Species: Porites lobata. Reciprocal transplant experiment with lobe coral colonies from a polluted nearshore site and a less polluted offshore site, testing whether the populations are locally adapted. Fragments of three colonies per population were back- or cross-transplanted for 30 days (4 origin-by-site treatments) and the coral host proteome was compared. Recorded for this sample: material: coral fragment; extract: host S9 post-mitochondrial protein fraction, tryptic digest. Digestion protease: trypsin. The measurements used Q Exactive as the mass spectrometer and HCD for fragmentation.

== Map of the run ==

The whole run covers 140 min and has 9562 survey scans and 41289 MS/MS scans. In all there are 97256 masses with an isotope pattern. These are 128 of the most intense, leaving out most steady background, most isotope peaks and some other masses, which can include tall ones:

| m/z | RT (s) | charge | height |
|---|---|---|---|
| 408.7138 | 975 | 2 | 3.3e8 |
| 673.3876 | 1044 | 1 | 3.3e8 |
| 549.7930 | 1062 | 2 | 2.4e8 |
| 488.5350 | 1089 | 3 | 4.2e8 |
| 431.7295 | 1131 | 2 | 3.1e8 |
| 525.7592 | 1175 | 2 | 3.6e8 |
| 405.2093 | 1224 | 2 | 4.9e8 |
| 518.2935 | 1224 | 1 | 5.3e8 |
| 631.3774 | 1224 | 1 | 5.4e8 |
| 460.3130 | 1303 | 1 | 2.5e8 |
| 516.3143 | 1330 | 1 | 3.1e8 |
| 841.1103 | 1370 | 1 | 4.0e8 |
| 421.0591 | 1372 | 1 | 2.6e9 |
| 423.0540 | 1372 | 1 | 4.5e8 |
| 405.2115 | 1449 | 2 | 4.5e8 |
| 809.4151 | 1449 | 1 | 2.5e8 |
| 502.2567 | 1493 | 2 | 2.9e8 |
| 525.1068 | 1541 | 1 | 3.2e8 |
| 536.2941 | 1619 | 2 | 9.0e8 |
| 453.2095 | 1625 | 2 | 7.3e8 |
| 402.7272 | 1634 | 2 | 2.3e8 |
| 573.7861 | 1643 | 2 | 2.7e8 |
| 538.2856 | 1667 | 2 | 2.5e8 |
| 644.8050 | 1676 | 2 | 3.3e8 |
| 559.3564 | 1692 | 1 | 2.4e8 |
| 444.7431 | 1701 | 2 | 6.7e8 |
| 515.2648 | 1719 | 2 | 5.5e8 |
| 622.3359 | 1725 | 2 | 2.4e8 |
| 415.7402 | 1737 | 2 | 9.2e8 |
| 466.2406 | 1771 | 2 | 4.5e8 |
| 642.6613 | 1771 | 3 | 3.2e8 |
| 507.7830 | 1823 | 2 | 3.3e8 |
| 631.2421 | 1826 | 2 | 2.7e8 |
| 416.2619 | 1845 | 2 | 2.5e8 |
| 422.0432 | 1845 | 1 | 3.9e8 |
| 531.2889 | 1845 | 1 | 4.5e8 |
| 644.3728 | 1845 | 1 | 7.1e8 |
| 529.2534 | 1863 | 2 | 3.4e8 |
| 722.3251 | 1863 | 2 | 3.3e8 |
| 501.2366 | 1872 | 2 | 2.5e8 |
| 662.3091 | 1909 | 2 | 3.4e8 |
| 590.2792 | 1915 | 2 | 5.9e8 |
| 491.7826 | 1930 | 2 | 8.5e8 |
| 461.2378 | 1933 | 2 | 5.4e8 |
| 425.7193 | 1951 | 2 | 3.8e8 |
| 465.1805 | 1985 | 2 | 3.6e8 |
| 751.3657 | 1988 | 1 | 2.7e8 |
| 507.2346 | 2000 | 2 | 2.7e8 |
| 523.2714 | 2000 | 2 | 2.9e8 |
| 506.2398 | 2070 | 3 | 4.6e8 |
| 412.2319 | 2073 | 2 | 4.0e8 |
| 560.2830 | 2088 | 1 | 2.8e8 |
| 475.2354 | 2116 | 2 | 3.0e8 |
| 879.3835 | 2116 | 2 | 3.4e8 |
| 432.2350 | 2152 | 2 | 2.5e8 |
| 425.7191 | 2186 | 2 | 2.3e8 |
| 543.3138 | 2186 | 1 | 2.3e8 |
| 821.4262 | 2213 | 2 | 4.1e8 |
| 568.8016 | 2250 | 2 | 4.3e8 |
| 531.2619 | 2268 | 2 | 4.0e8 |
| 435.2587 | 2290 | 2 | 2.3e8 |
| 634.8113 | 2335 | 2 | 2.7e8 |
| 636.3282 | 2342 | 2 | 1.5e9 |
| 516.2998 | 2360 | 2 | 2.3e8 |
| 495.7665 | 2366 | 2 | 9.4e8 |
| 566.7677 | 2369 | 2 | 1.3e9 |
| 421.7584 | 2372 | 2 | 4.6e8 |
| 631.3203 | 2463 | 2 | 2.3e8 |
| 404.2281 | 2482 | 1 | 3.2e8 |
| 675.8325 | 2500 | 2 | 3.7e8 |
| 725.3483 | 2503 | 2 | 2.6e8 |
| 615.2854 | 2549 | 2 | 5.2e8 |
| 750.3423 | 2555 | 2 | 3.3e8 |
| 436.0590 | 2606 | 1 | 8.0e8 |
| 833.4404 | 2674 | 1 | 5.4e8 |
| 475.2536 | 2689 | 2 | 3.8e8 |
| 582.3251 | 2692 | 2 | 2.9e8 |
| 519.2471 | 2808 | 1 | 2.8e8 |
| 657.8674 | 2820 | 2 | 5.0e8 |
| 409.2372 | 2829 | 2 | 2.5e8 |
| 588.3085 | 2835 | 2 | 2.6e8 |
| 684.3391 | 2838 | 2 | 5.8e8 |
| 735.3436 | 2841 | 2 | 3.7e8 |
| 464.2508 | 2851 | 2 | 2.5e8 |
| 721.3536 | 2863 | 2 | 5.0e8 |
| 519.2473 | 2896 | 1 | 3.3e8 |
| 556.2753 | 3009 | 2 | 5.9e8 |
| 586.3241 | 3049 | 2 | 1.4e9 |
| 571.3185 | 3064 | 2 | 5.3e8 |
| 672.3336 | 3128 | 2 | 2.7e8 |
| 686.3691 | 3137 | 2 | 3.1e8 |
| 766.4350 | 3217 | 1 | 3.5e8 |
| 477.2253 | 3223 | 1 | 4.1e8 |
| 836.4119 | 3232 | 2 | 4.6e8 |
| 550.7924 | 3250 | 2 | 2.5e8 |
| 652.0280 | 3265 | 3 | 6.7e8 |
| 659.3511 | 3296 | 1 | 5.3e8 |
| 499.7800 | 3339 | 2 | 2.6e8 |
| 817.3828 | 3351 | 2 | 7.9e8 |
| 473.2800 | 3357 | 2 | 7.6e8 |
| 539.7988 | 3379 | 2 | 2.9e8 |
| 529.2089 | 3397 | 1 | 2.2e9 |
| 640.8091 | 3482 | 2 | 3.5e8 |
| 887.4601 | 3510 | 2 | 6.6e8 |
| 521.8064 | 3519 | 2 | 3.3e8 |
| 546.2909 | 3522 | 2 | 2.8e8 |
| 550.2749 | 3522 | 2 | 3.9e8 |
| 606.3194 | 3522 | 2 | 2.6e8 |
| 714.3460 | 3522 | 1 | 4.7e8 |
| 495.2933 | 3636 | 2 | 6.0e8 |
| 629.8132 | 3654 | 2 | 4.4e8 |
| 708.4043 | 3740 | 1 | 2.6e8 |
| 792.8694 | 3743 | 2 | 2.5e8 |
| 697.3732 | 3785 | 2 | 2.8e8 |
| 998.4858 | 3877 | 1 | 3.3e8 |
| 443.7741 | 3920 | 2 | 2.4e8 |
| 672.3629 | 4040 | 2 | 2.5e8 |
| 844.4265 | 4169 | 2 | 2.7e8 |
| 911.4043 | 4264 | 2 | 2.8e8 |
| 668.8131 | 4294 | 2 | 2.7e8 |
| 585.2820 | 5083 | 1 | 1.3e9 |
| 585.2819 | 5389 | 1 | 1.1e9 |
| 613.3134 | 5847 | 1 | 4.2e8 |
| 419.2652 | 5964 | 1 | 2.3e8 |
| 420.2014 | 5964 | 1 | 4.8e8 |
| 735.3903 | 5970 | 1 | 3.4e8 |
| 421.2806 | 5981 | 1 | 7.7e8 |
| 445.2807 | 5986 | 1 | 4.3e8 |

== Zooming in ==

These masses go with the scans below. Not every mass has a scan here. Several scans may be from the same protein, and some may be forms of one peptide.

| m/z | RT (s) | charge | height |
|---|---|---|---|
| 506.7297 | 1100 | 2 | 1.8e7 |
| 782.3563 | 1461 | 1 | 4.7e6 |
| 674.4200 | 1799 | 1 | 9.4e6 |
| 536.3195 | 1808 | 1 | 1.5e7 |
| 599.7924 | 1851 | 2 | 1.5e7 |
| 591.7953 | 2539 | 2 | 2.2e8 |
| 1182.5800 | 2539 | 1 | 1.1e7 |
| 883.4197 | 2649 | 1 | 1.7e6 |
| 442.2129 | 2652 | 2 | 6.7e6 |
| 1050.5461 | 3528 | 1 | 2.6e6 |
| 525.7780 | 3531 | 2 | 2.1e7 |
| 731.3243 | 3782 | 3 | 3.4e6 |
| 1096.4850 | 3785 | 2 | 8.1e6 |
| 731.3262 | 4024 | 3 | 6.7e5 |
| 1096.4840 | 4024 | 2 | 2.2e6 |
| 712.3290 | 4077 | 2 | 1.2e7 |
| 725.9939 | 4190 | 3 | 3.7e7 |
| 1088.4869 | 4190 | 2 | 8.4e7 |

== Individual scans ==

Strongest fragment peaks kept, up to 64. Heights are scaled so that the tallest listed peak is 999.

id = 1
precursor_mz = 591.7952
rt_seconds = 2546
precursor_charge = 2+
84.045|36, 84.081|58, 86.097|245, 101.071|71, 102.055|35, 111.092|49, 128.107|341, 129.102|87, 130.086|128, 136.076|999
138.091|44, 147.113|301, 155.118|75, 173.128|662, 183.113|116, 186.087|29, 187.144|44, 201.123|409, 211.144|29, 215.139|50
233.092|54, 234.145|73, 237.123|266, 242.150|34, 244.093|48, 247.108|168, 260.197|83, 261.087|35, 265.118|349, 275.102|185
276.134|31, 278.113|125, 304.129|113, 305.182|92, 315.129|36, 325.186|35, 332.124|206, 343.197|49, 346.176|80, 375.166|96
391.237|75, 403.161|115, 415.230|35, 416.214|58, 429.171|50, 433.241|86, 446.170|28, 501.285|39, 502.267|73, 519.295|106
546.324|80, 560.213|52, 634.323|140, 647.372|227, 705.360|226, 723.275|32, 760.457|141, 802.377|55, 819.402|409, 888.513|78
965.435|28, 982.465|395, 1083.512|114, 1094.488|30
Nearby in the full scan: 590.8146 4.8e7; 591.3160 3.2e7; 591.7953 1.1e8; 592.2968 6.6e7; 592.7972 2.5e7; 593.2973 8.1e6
ID: VTYNAN[+0.9840]QMIK
Estimated probability: 0.99
Labelled peaks: [(147.113, "y1"), (260.197, "y2"), (391.237, "y3"), (519.295, "y4"), (634.323, "y5"), (705.360, "y6"), (819.402, "y7"), (982.465, "y8"), (1083.512, "y9"), (201.123, "b2"), (129.102, "y1-H2O"), (130.086, "y1-NH3"), (501.285, "y4-H2O"), (502.267, "y4-NH3"), (802.377, "y7-NH3"), (965.435, "y8-NH3"), (183.113, "b2-H2O"), (346.176, "b3-H2O"), (173.128, "a2"), (186.087, "int. NA"), (237.123, "int. TY-CO"), (244.093, "int. N[+0.9840]Q"), (247.108, "int. TY-H2O"), (265.118, "int. TY"), (278.113, "int. YN"), (315.129, "int. AN[+0.9840]Q"), (429.171, "int. NAN[+0.9840]Q"), (446.170, "int. AN[+0.9840]QM"), (84.045, "imm. Q-NH3"), (84.081, "imm. K-NH3"), (86.097, "imm. L/I"), (101.071, "imm. Q"), (136.076, "imm. Y")]

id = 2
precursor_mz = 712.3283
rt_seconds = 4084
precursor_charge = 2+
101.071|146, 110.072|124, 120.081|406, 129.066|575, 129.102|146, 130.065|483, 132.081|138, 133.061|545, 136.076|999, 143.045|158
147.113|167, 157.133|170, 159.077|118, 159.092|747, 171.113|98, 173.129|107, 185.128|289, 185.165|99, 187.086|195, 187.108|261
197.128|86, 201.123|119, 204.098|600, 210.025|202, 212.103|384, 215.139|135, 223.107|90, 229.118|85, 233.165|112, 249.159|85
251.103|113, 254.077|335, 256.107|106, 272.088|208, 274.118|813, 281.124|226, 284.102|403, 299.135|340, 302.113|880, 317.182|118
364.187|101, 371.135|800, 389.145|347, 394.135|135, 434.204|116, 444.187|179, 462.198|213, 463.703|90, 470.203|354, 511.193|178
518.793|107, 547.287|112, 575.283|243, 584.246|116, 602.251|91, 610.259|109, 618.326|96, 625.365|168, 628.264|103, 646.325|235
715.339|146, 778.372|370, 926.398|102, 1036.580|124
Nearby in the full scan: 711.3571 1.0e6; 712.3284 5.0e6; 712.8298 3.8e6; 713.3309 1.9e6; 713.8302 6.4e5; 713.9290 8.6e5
ID: DWSVSAPNSYLAGG
Estimated probability: 0.90
Labelled peaks: [(133.061, "y2"), (204.098, "y3"), (317.182, "y4"), (778.372, "y8"), (302.113, "b2"), (389.145, "b3"), (284.102, "b2-H2O"), (371.135, "b3-H2O"), (470.203, "b4-H2O"), (926.398, "b9-H2O"), (274.118, "a2"), (101.071, "int. AG-CO"), (129.066, "int. AG"), (157.133, "int. LA-CO"), (159.077, "int. SA"), (185.128, "int. LA"), (187.108, "int. SV"), (212.103, "int. PN"), (223.107, "int. SY-CO"), (251.103, "int. SY"), (281.124, "int. PNS-H2O"), (299.135, "int. PNS"), (364.187, "int. SYL"), (462.198, "int. PNSY"), (575.283, "int. PNSYL"), (136.076, "imm. Y"), (159.092, "imm. W")]

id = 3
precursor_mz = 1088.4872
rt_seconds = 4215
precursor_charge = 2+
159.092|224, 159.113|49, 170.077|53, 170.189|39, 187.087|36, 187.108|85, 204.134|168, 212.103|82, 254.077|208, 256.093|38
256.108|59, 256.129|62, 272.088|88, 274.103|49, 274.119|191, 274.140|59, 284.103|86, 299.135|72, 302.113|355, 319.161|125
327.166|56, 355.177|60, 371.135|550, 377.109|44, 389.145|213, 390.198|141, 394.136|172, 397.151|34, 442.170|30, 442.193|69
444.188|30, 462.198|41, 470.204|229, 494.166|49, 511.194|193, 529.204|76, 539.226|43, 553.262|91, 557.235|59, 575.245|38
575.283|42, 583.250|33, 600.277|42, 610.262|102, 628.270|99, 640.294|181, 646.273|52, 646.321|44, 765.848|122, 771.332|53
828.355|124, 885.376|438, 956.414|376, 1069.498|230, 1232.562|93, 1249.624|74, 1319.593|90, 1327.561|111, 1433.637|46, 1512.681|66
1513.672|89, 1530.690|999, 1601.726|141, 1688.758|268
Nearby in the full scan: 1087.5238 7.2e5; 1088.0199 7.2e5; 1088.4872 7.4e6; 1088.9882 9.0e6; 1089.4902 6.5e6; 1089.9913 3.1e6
Compared with scan 2, the neutral mass is about 752.32 Da heavier. The peaks in common include that scan's b2 and b3. Moved by the same mass: that scan's y2 to 885.376 (y9 here), y3 to 956.414 (y10 here), y4 to 1069.498 (y11 here), y8 to 1530.690 (y15 here).
ID: DWSVSAPNSYLAGGMSYADGK
Estimated probability: 0.99
Labelled peaks: [(204.134, "y2"), (319.161, "y3"), (390.198, "y4"), (553.262, "y5"), (640.294, "y6"), (771.332, "y7"), (828.355, "y8"), (885.376, "y9"), (956.414, "y10"), (1069.498, "y11"), (1232.562, "y12"), (1319.593, "y13"), (1433.637, "y14"), (1530.690, "y15"), (765.848, "y15++"), (1601.726, "y16"), (1688.758, "y17"), (302.113, "b2"), (389.145, "b3"), (575.245, "b5"), (187.108, "y2-NH3"), (1512.681, "y15-H2O"), (1513.672, "y15-NH3"), (284.103, "b2-H2O"), (371.135, "b3-H2O"), (470.204, "b4-H2O"), (557.235, "b5-H2O"), (628.270, "b6-H2O"), (274.119, "a2"), (212.103, "int. PN"), (256.129, "int. SAP"), (274.140, "int. SVS"), (299.135, "int. PNS"), (462.198, "int. PNSY"), (575.283, "int. PNSYL"), (646.321, "int. PNSYLA"), (159.092, "imm. W")]

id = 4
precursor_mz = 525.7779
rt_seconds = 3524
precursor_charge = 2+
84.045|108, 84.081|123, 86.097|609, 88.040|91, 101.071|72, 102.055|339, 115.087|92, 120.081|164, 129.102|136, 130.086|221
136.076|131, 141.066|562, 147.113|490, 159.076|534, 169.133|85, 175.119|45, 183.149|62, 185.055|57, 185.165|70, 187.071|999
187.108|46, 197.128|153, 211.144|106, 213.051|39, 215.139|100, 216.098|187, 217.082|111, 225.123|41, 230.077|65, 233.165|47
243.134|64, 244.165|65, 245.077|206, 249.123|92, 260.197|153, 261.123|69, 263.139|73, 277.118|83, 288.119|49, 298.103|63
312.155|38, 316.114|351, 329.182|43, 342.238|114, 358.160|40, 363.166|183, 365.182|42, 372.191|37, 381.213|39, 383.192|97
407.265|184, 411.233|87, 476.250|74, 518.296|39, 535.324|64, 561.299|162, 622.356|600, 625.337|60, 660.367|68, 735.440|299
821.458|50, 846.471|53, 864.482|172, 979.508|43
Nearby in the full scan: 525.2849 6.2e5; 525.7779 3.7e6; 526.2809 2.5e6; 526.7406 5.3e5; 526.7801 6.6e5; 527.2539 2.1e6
ID: ADELSQFIK
Estimated probability: 0.99
Labelled peaks: [(147.113, "y1"), (260.197, "y2"), (407.265, "y3"), (535.324, "y4"), (622.356, "y5"), (735.440, "y6"), (864.482, "y7"), (979.508, "y8"), (187.071, "b2"), (316.114, "b3"), (129.102, "y1-H2O"), (130.086, "y1-NH3"), (518.296, "y4-NH3"), (846.471, "y7-H2O"), (298.103, "b3-H2O"), (159.076, "a2"), (288.119, "a3"), (215.139, "int. EL-CO"), (216.098, "int. SQ"), (217.082, "int. DE-CO"), (225.123, "int. EL-H2O"), (243.134, "int. EL"), (245.077, "int. DE"), (329.182, "int. LSQ"), (358.160, "int. DEL"), (363.166, "int. SQF"), (476.250, "int. LSQF"), (84.045, "imm. E-H2O"), (84.081, "imm. K-NH3"), (86.097, "imm. L/I"), (88.040, "imm. D"), (101.071, "imm. Q"), (102.055, "imm. E"), (120.081, "imm. F")]

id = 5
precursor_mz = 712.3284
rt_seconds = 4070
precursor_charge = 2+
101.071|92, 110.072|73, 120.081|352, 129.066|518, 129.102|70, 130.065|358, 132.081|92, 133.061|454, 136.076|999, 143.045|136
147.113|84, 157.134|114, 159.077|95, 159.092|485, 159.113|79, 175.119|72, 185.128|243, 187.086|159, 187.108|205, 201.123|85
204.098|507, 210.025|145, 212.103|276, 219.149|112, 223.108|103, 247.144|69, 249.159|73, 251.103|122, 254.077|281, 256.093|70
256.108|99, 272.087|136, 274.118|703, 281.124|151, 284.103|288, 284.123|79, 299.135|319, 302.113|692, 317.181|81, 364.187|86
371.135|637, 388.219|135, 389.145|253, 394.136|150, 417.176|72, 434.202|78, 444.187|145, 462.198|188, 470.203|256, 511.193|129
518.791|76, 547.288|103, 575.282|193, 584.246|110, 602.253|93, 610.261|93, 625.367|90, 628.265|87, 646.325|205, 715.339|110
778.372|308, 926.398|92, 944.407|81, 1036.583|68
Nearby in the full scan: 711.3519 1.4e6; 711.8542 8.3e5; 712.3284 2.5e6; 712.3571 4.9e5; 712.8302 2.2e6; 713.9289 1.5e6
The same precursor as scan 2 and at about the same time. The peaks in common include that scan's b2, b3, y2, y3, y4 and y8.
ID: DWSVSAPNSYLAGG
Estimated probability: 0.99
Labelled peaks: [(133.061, "y2"), (204.098, "y3"), (317.181, "y4"), (778.372, "y8"), (302.113, "b2"), (389.145, "b3"), (944.407, "b9"), (284.103, "b2-H2O"), (371.135, "b3-H2O"), (470.203, "b4-H2O"), (926.398, "b9-H2O"), (274.118, "a2"), (101.071, "int. AG-CO"), (129.066, "int. AG"), (157.134, "int. LA-CO"), (159.077, "int. SA"), (159.113, "int. SV-CO"), (185.128, "int. LA"), (187.108, "int. SV"), (212.103, "int. PN"), (223.108, "int. SY-CO"), (251.103, "int. SY"), (281.124, "int. PNS-H2O"), (299.135, "int. PNS"), (364.187, "int. SYL"), (462.198, "int. PNSY"), (575.282, "int. PNSYL"), (136.076, "imm. Y"), (159.092, "imm. W")]

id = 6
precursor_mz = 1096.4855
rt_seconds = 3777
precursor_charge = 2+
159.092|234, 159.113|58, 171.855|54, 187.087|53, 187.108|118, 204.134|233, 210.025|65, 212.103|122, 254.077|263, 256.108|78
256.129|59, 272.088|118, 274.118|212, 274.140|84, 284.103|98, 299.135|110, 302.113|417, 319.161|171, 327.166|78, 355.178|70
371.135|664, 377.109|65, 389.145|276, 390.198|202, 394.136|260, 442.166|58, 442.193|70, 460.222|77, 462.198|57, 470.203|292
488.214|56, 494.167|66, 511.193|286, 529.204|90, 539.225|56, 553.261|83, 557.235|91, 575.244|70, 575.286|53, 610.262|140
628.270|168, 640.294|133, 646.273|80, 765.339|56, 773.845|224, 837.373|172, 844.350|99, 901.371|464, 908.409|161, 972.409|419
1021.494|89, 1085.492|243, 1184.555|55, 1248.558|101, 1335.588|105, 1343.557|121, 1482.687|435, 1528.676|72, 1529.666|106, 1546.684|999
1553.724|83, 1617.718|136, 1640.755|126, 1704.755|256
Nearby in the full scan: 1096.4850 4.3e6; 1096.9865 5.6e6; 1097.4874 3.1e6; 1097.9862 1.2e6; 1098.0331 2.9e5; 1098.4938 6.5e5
Compared with scan 3, the neutral mass is about 16.00 Da heavier. Shared peaks include that scan's b2, b3, b5, y2, y3, y4, y5 and y6. Moved by the same mass: that scan's y8 to 844.350, y9 to 901.371, y10 to 972.409, y11 to 1085.492, y12 to 1248.558.
ID: DWSVSAPNSYLAGGM[+15.9949]SYADGK
Estimated probability: 0.99
Labelled peaks: [(204.134, "y2"), (319.161, "y3"), (390.198, "y4"), (553.261, "y5"), (640.294, "y6"), (844.350, "y8"), (901.371, "y9"), (972.409, "y10"), (1085.492, "y11"), (1248.558, "y12"), (1335.588, "y13"), (1546.684, "y15"), (773.845, "y15++"), (1617.718, "y16"), (1704.755, "y17"), (302.113, "b2"), (389.145, "b3"), (488.214, "b4"), (575.244, "b5"), (187.108, "y2-NH3"), (837.373, "y9-CH4SO"), (908.409, "y10-CH4SO"), (1021.494, "y11-CH4SO"), (1184.555, "y12-CH4SO"), (1482.687, "y15-CH4SO"), (1528.676, "y15-H2O"), (1529.666, "y15-NH3"), (765.339, "y15-NH3++"), (1553.724, "y16-CH4SO"), (1640.755, "y17-CH4SO"), (284.103, "b2-H2O"), (371.135, "b3-H2O"), (470.203, "b4-H2O"), (557.235, "b5-H2O"), (628.270, "b6-H2O"), (274.118, "a2"), (460.222, "a4"), (212.103, "int. PN"), (256.129, "int. SAP"), (274.140, "int. SVS"), (299.135, "int. PNS"), (462.198, "int. PNSY"), (575.286, "int. PNSYL"), (159.092, "imm. W")]

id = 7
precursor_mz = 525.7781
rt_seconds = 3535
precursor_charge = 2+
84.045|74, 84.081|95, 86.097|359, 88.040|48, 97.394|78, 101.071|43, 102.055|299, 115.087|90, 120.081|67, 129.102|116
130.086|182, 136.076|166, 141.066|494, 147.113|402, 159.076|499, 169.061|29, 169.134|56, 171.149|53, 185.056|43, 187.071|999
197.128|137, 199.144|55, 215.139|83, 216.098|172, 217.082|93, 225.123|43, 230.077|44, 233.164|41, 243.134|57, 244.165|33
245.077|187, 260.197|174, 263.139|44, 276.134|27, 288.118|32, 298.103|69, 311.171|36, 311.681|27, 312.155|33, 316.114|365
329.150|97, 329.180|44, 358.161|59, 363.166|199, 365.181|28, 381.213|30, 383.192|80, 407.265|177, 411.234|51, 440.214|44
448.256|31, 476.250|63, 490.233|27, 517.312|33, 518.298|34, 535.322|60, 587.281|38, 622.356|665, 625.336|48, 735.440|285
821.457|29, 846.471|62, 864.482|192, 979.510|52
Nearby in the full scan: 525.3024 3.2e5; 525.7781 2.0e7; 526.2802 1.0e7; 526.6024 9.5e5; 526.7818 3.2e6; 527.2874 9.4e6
Same precursor as scan 4 and at about the same time. The peaks in common include scan 4's y1, y2, y3, y4, y5, y6, y7 and y8.
ID: ADELSQFIK
Estimated probability: 0.99
Labelled peaks: [(147.113, "y1"), (260.197, "y2"), (407.265, "y3"), (535.322, "y4"), (622.356, "y5"), (311.681, "y5++"), (735.440, "y6"), (864.482, "y7"), (979.510, "y8"), (187.071, "b2"), (316.114, "b3"), (129.102, "y1-H2O"), (130.086, "y1-NH3"), (517.312, "y4-H2O"), (518.298, "y4-NH3"), (846.471, "y7-H2O"), (169.061, "b2-H2O"), (298.103, "b3-H2O"), (159.076, "a2"), (288.118, "a3"), (215.139, "int. EL-CO"), (216.098, "int. SQ"), (217.082, "int. DE-CO"), (225.123, "int. EL-H2O"), (243.134, "int. EL"), (245.077, "int. DE"), (276.134, "int. QF"), (311.171, "int. LSQ-H2O"), (329.180, "int. LSQ"), (358.161, "int. DEL"), (363.166, "int. SQF"), (476.250, "int. LSQF"), (84.045, "imm. E-H2O"), (84.081, "imm. K-NH3"), (86.097, "imm. L/I"), (88.040, "imm. D"), (101.071, "imm. Q"), (102.055, "imm. E"), (120.081, "imm. F")]

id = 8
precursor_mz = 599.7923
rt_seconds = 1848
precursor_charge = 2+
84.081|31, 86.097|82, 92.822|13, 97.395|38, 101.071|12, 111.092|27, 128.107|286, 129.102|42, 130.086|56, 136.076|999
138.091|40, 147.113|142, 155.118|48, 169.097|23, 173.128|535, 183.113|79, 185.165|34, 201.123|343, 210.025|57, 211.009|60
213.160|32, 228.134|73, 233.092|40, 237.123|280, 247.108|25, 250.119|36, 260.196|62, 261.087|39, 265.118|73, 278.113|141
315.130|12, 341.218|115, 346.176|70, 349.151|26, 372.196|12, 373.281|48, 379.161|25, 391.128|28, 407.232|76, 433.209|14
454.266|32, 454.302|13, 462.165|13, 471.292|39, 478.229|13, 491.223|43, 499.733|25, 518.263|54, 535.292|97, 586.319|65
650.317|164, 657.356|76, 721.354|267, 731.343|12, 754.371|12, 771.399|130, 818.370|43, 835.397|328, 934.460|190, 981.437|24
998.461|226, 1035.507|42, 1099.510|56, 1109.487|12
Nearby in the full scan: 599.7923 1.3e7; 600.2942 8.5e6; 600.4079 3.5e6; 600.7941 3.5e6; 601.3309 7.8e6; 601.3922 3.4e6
Relative to scan 1, the neutral mass is about 15.99 Da heavier. Recurring here: that scan's b2, y1 and y2. Moved by the same mass: scan 1's y3 to 407.232, y4 to 535.292, y5 to 650.317, y6 to 721.354, y7 to 835.397.
ID: VTYNAN[+0.9840]QM[+15.9949]IK
Estimated probability: 0.98
Labelled peaks: [(147.113, "y1"), (260.196, "y2"), (407.232, "y3"), (535.292, "y4"), (650.317, "y5"), (721.354, "y6"), (835.397, "y7"), (998.461, "y8"), (499.733, "y8++"), (1099.510, "y9"), (201.123, "b2"), (478.229, "b4"), (129.102, "y1-H2O"), (130.086, "y1-NH3"), (471.292, "y4-CH4SO"), (518.263, "y4-NH3"), (586.319, "y5-CH4SO"), (657.356, "y6-CH4SO"), (771.399, "y7-CH4SO"), (818.370, "y7-NH3"), (934.460, "y8-CH4SO"), (981.437, "y8-NH3"), (491.223, "y8-NH3++"), (1035.507, "y9-CH4SO"), (183.113, "b2-H2O"), (346.176, "b3-H2O"), (173.128, "a2"), (237.123, "int. TY-CO"), (247.108, "int. TY-H2O"), (250.119, "int. YN-CO"), (265.118, "int. TY"), (278.113, "int. YN"), (315.130, "int. AN[+0.9840]Q"), (349.151, "int. YNA"), (379.161, "int. TYN"), (391.128, "int. N[+0.9840]QM[+15.9949]"), (462.165, "int. AN[+0.9840]QM[+15.9949]"), (84.081, "imm. K-NH3"), (86.097, "imm. L/I"), (101.071, "imm. Q"), (136.076, "imm. Y")]

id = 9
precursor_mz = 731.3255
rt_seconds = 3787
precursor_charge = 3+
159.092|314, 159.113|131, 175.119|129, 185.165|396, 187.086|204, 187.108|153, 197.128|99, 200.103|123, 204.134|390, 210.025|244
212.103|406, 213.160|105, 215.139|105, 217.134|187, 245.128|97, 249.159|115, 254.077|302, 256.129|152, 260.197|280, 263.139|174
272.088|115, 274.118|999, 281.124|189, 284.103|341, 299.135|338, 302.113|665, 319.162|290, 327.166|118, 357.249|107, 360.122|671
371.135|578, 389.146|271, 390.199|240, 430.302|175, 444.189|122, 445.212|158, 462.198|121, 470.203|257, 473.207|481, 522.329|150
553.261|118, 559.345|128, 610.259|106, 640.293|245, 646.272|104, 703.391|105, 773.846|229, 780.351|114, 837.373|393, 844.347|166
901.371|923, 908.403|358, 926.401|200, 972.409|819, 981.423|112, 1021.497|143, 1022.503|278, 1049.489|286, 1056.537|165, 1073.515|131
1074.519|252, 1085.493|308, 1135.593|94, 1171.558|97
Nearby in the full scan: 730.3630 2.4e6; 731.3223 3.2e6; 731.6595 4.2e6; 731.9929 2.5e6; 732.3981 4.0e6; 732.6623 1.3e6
Same neutral mass as scan 6, in a different charge state and at about the same time. The peaks in common include scan 6's y4, y5, y6, y8, y9, y10, y11 and y15++.
ID: DWSVSAPNSYLAGGM[+15.9949]SYADGK
Estimated probability: 0.99
Labelled peaks: [(204.134, "y2"), (319.162, "y3"), (390.199, "y4"), (553.261, "y5"), (640.293, "y6"), (844.347, "y8"), (901.371, "y9"), (972.409, "y10"), (1085.493, "y11"), (773.846, "y15++"), (302.113, "b2"), (389.146, "b3"), (187.108, "y2-NH3"), (187.086, "y4-NH3++"), (780.351, "y8-CH4SO"), (837.373, "y9-CH4SO"), (1021.497, "y11-CH4SO"), (284.103, "b2-H2O"), (371.135, "b3-H2O"), (470.203, "b4-H2O"), (926.401, "b9-H2O"), (274.118, "a2"), (212.103, "int. PN"), (256.129, "int. SAP"), (281.124, "int. PNS-H2O"), (299.135, "int. PNS"), (462.198, "int. PNSY"), (159.092, "imm. W")]

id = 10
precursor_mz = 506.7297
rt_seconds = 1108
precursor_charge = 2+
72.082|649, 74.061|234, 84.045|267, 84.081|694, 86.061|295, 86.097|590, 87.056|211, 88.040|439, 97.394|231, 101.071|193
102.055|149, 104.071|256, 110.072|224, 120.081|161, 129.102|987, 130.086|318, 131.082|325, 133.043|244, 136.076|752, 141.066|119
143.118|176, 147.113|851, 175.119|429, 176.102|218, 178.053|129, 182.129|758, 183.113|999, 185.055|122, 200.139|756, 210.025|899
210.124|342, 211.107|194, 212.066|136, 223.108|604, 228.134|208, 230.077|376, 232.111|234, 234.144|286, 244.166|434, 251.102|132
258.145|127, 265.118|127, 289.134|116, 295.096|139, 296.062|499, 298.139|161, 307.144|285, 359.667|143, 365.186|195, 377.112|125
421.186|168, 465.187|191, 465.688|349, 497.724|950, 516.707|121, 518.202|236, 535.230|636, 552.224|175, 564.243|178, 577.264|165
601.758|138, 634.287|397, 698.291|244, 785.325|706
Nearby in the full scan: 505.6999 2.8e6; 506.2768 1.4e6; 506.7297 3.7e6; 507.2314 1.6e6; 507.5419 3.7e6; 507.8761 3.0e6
ID: QVSYNNC[+57.0215]K
Estimated probability: 0.99
Labelled peaks: [(147.113, "y1"), (307.144, "y2"), (421.186, "y3"), (535.230, "y4"), (698.291, "y5"), (785.325, "y6"), (228.134, "b2"), (129.102, "y1-H2O"), (130.086, "y1-NH3"), (289.134, "y2-H2O"), (518.202, "y4-NH3"), (210.124, "b2-H2O"), (211.107, "b2-NH3"), (298.139, "b3-NH3"), (101.071, "a1"), (200.139, "a2"), (497.724, "precursor-H2O++"), (72.082, "imm. V"), (84.045, "imm. Q-NH3"), (84.081, "imm. K-NH3"), (87.056, "imm. N"), (133.043, "imm. C(cam)"), (136.076, "imm. Y")]

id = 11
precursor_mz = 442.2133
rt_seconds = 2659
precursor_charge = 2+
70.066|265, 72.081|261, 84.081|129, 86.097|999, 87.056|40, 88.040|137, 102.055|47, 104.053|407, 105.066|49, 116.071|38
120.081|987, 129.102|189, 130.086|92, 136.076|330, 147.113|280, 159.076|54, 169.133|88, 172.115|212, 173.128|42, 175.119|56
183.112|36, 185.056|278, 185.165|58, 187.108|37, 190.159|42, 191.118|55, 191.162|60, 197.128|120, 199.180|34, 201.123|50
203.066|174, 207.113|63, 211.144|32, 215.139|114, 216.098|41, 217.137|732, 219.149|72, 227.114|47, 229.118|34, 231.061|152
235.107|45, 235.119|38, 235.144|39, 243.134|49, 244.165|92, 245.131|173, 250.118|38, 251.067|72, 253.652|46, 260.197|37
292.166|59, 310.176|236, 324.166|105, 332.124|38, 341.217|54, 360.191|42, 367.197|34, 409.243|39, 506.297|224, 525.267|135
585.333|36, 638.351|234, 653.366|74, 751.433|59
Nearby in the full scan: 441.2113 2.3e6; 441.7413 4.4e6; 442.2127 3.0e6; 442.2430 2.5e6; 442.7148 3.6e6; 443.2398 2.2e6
ID: DDFPVYK
Estimated probability: 0.98
Labelled peaks: [(147.113, "y1"), (310.176, "y2"), (409.243, "y3"), (506.297, "y4"), (253.652, "y4++"), (653.366, "y5"), (231.061, "b2"), (129.102, "y1-H2O"), (130.086, "y1-NH3"), (292.166, "y2-H2O"), (88.040, "a1"), (203.066, "a2"), (360.191, "int. PVY"), (70.066, "imm. P"), (72.081, "imm. V"), (84.081, "imm. K-NH3"), (120.081, "imm. F"), (136.076, "imm. Y")]

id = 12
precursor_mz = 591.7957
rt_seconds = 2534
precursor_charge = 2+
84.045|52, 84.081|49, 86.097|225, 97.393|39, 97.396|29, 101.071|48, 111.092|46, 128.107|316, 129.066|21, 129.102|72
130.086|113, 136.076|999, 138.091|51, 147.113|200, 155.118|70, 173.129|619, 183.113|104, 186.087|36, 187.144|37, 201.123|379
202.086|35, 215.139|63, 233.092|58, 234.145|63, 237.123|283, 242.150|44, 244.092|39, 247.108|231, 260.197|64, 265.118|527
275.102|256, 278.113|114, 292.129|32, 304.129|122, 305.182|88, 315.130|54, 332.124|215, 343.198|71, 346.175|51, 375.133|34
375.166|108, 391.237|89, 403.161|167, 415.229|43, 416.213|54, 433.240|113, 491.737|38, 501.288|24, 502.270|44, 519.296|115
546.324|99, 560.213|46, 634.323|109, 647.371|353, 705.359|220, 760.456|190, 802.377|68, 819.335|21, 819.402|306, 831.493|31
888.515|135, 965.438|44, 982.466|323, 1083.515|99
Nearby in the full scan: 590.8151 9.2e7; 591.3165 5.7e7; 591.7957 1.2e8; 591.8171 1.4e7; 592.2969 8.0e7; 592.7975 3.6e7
Same precursor as scan 1 and at about the same time. Shared peaks include that scan's y2, y3, y4, y5, y6, y7, y8 and y9.
ID: VTYNAN[+0.9840]QMIK
Estimated probability: 0.99
Labelled peaks: [(147.113, "y1"), (260.197, "y2"), (391.237, "y3"), (519.296, "y4"), (634.323, "y5"), (705.359, "y6"), (819.402, "y7"), (982.466, "y8"), (491.737, "y8++"), (1083.515, "y9"), (201.123, "b2"), (129.102, "y1-H2O"), (130.086, "y1-NH3"), (501.288, "y4-H2O"), (502.270, "y4-NH3"), (802.377, "y7-NH3"), (965.438, "y8-NH3"), (183.113, "b2-H2O"), (346.175, "b3-H2O"), (173.129, "a2"), (186.087, "int. NA"), (237.123, "int. TY-CO"), (244.092, "int. N[+0.9840]Q"), (247.108, "int. TY-H2O"), (265.118, "int. TY"), (278.113, "int. YN"), (315.130, "int. AN[+0.9840]Q"), (375.133, "int. N[+0.9840]QM"), (84.045, "imm. Q-NH3"), (84.081, "imm. K-NH3"), (86.097, "imm. L/I"), (101.071, "imm. Q"), (136.076, "imm. Y")]

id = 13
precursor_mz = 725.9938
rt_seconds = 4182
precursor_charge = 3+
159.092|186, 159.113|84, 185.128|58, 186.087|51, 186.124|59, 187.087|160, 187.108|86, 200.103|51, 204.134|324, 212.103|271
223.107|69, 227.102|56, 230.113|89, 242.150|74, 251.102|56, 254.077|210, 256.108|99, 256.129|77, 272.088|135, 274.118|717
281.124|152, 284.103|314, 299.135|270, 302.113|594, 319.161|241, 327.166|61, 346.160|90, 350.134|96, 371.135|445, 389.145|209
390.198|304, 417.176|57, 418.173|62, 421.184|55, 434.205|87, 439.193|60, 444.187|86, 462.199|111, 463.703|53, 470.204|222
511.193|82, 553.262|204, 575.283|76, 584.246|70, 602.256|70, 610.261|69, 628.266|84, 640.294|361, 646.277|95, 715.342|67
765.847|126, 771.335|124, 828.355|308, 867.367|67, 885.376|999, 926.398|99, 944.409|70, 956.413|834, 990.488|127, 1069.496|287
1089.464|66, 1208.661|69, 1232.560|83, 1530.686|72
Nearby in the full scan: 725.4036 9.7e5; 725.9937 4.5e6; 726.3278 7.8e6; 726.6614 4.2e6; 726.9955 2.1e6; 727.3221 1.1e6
The same neutral mass as scan 3, in a different charge state. Recurring here: scan 3's y7, y8, y9, y10, y11, y12, y15 and y15++.
ID: DWSVSAPNSYLAGGMSYADGK
Estimated probability: 0.99
Labelled peaks: [(204.134, "y2"), (319.161, "y3"), (390.198, "y4"), (553.262, "y5"), (640.294, "y6"), (771.335, "y7"), (828.355, "y8"), (885.376, "y9"), (956.413, "y10"), (1069.496, "y11"), (1232.560, "y12"), (1530.686, "y15"), (765.847, "y15++"), (302.113, "b2"), (389.145, "b3"), (646.277, "b6"), (944.409, "b9"), (186.124, "y2-H2O"), (187.108, "y2-NH3"), (187.087, "y4-NH3++"), (867.367, "y9-H2O"), (284.103, "b2-H2O"), (371.135, "b3-H2O"), (470.204, "b4-H2O"), (628.266, "b6-H2O"), (926.398, "b9-H2O"), (1089.464, "b10-H2O"), (274.118, "a2"), (185.128, "int. LA"), (186.087, "int. AGG"), (212.103, "int. PN"), (223.107, "int. SY-CO"), (242.150, "int. LAG"), (251.102, "int. SY"), (256.129, "int. SAP"), (281.124, "int. PNS-H2O"), (299.135, "int. PNS"), (350.134, "int. YAD"), (462.199, "int. PNSY"), (575.283, "int. PNSYL"), (159.092, "imm. W")]

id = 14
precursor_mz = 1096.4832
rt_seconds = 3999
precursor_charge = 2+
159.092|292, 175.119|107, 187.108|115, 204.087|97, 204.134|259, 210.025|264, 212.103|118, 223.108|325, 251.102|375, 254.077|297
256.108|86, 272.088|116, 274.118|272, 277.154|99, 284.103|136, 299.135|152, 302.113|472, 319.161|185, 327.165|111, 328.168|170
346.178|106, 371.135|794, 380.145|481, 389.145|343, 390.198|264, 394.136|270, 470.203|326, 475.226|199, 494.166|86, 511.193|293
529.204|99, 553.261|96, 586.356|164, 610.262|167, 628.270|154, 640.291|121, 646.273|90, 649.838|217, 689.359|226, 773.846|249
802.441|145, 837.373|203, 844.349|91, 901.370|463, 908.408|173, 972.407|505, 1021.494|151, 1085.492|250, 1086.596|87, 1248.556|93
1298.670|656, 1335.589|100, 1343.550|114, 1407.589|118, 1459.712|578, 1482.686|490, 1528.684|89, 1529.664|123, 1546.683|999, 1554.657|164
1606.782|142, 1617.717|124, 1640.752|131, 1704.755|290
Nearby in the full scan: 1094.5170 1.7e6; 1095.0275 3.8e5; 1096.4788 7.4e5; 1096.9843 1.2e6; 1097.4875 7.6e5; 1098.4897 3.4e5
Same neutral mass as scan 9, at another charge, but 4 min later. Shared peaks include scan 9's y4, y5, y6, y8, y9, y10, y11 and y15++.
ID: DWSVSAPNSYLAGGM[+15.9949]SYADGK
Estimated probability: 0.99
Labelled peaks: [(204.134, "y2"), (319.161, "y3"), (390.198, "y4"), (553.261, "y5"), (640.291, "y6"), (844.349, "y8"), (901.370, "y9"), (972.407, "y10"), (1085.492, "y11"), (1248.556, "y12"), (1335.589, "y13"), (1546.683, "y15"), (773.846, "y15++"), (1617.717, "y16"), (1704.755, "y17"), (302.113, "b2"), (389.145, "b3"), (187.108, "y2-NH3"), (837.373, "y9-CH4SO"), (908.408, "y10-CH4SO"), (1021.494, "y11-CH4SO"), (1482.686, "y15-CH4SO"), (1528.684, "y15-H2O"), (1529.664, "y15-NH3"), (1640.752, "y17-CH4SO"), (284.103, "b2-H2O"), (371.135, "b3-H2O"), (470.203, "b4-H2O"), (628.270, "b6-H2O"), (274.118, "a2"), (212.103, "int. PN"), (223.108, "int. SY-CO"), (251.102, "int. SY"), (277.154, "int. YL"), (299.135, "int. PNS"), (159.092, "imm. W")]

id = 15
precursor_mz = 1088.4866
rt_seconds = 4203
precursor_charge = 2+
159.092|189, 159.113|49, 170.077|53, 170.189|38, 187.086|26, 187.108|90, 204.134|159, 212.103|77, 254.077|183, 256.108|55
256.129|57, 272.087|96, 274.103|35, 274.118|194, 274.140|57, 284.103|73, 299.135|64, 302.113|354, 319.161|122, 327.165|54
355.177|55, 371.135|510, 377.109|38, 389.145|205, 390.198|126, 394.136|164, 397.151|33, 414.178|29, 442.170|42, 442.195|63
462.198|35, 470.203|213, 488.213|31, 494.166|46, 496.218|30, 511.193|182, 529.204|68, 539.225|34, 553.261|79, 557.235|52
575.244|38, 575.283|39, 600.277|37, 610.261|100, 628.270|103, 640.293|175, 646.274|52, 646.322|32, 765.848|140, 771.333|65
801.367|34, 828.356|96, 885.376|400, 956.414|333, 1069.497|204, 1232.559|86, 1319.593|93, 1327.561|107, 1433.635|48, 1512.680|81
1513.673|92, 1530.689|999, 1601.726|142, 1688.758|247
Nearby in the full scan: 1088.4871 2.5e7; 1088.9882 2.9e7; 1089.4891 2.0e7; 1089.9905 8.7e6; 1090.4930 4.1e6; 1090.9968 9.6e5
The same neutral mass as scan 13, in a different charge state and at about the same time. The peaks in common include scan 13's y7, y8, y9, y10, y11, y12, y15 and y15++.
ID: DWSVSAPNSYLAGGMSYADGK
Estimated probability: 0.99
Labelled peaks: [(204.134, "y2"), (319.161, "y3"), (390.198, "y4"), (553.261, "y5"), (640.293, "y6"), (771.333, "y7"), (828.356, "y8"), (885.376, "y9"), (956.414, "y10"), (1069.497, "y11"), (1232.559, "y12"), (1319.593, "y13"), (1433.635, "y14"), (1530.689, "y15"), (765.848, "y15++"), (1601.726, "y16"), (801.367, "y16++"), (1688.758, "y17"), (302.113, "b2"), (389.145, "b3"), (488.213, "b4"), (575.244, "b5"), (187.108, "y2-NH3"), (1512.680, "y15-H2O"), (1513.673, "y15-NH3"), (284.103, "b2-H2O"), (371.135, "b3-H2O"), (470.203, "b4-H2O"), (557.235, "b5-H2O"), (628.270, "b6-H2O"), (274.118, "a2"), (212.103, "int. PN"), (256.129, "int. SAP"), (274.140, "int. SVS"), (299.135, "int. PNS"), (462.198, "int. PNSY"), (575.283, "int. PNSYL"), (646.322, "int. PNSYLA"), (159.092, "imm. W")]

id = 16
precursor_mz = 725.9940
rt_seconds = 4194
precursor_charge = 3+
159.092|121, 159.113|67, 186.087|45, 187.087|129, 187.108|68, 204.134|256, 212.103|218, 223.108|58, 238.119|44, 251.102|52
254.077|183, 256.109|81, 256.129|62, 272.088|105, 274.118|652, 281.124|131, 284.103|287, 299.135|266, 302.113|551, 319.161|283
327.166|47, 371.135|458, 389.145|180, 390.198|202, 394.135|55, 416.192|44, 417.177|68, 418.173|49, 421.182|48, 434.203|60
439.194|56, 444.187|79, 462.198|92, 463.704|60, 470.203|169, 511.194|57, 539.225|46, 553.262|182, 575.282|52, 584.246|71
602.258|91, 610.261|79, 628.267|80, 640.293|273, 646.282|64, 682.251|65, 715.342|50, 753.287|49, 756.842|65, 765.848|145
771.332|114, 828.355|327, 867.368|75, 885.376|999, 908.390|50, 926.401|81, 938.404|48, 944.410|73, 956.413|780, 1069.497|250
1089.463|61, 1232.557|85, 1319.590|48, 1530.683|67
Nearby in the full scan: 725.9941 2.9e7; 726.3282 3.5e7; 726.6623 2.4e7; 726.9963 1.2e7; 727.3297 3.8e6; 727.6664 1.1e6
The same neutral mass as scan 3, in a different charge state and at about the same time. Shared peaks include scan 3's y8, y9, y10, y11, y12, y13, y15 and y15++.
ID: DWSVSAPNSYLAGGMSYADGK
Estimated probability: 0.99
Labelled peaks: [(204.134, "y2"), (319.161, "y3"), (390.198, "y4"), (553.262, "y5"), (640.293, "y6"), (771.332, "y7"), (828.355, "y8"), (885.376, "y9"), (956.413, "y10"), (1069.497, "y11"), (1232.557, "y12"), (1319.590, "y13"), (1530.683, "y15"), (765.848, "y15++"), (302.113, "b2"), (389.145, "b3"), (646.282, "b6"), (944.410, "b9"), (187.108, "y2-NH3"), (187.087, "y4-NH3++"), (867.368, "y9-H2O"), (938.404, "y10-H2O"), (756.842, "y15-H2O++"), (284.103, "b2-H2O"), (371.135, "b3-H2O"), (470.203, "b4-H2O"), (628.267, "b6-H2O"), (926.401, "b9-H2O"), (1089.463, "b10-H2O"), (274.118, "a2"), (186.087, "int. AGG"), (212.103, "int. PN"), (223.108, "int. SY-CO"), (238.119, "int. SAP-H2O"), (251.102, "int. SY"), (256.129, "int. SAP"), (281.124, "int. PNS-H2O"), (299.135, "int. PNS"), (462.198, "int. PNSY"), (575.282, "int. PNSYL"), (159.092, "imm. W")]

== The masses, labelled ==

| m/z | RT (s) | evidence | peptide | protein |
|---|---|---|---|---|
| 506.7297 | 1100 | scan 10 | QVSYNNC[+57.0215]K | THD domain-containing protein (A0ABN8SIK4) |
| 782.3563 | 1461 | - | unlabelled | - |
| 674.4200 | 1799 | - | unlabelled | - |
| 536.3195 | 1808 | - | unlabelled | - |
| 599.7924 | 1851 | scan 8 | VTYNAN[+0.9840]QM[+15.9949]IK | THD domain-containing protein (A0ABN8SIK4) |
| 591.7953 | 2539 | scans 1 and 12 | VTYNAN[+0.9840]QMIK | THD domain-containing protein (A0ABN8SIK4) |
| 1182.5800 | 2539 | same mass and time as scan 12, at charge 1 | VTYNAN[+0.9840]QMIK | THD domain-containing protein (A0ABN8SIK4) |
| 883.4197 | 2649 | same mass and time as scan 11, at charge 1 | DDFPVYK | RRM domain-containing protein (A0ABN8NKH5) |
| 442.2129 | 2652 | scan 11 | DDFPVYK | RRM domain-containing protein (A0ABN8NKH5) |
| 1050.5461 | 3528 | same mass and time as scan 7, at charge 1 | ADELSQFIK | RRM domain-containing protein (A0ABN8NKH5) |
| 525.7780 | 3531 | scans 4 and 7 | ADELSQFIK | RRM domain-containing protein (A0ABN8NKH5) |
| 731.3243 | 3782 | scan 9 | DWSVSAPNSYLAGGM[+15.9949]SYADGK | THD domain-containing protein (A0ABN8SIK4) |
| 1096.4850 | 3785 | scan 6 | DWSVSAPNSYLAGGM[+15.9949]SYADGK | THD domain-containing protein (A0ABN8SIK4) |
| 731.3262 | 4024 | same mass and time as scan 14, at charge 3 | DWSVSAPNSYLAGGM[+15.9949]SYADGK | THD domain-containing protein (A0ABN8SIK4) |
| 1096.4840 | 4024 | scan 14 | DWSVSAPNSYLAGGM[+15.9949]SYADGK | THD domain-containing protein (A0ABN8SIK4) |
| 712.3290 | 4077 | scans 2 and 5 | DWSVSAPNSYLAGG | THD domain-containing protein (A0ABN8SIK4) |
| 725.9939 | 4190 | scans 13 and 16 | DWSVSAPNSYLAGGMSYADGK | THD domain-containing protein (A0ABN8SIK4) |
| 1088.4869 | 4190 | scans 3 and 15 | DWSVSAPNSYLAGGMSYADGK | THD domain-containing protein (A0ABN8SIK4) |

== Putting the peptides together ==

- Scans 1, 2, 3, 5, 6, 8, 9, 10, 12, 13, 14, 15 and 16: 4 peptides of THD domain-containing protein (PLOB_00044059, A0ABN8SIK4). These scans cover residues 28-35 and 48-78 of its 169 residues.
- Scans 4, 7 and 11: 2 peptides of RRM domain-containing protein (PLOB_00019558, A0ABN8NKH5). These scans cover residues 102-108 and 126-134 of its 405 residues.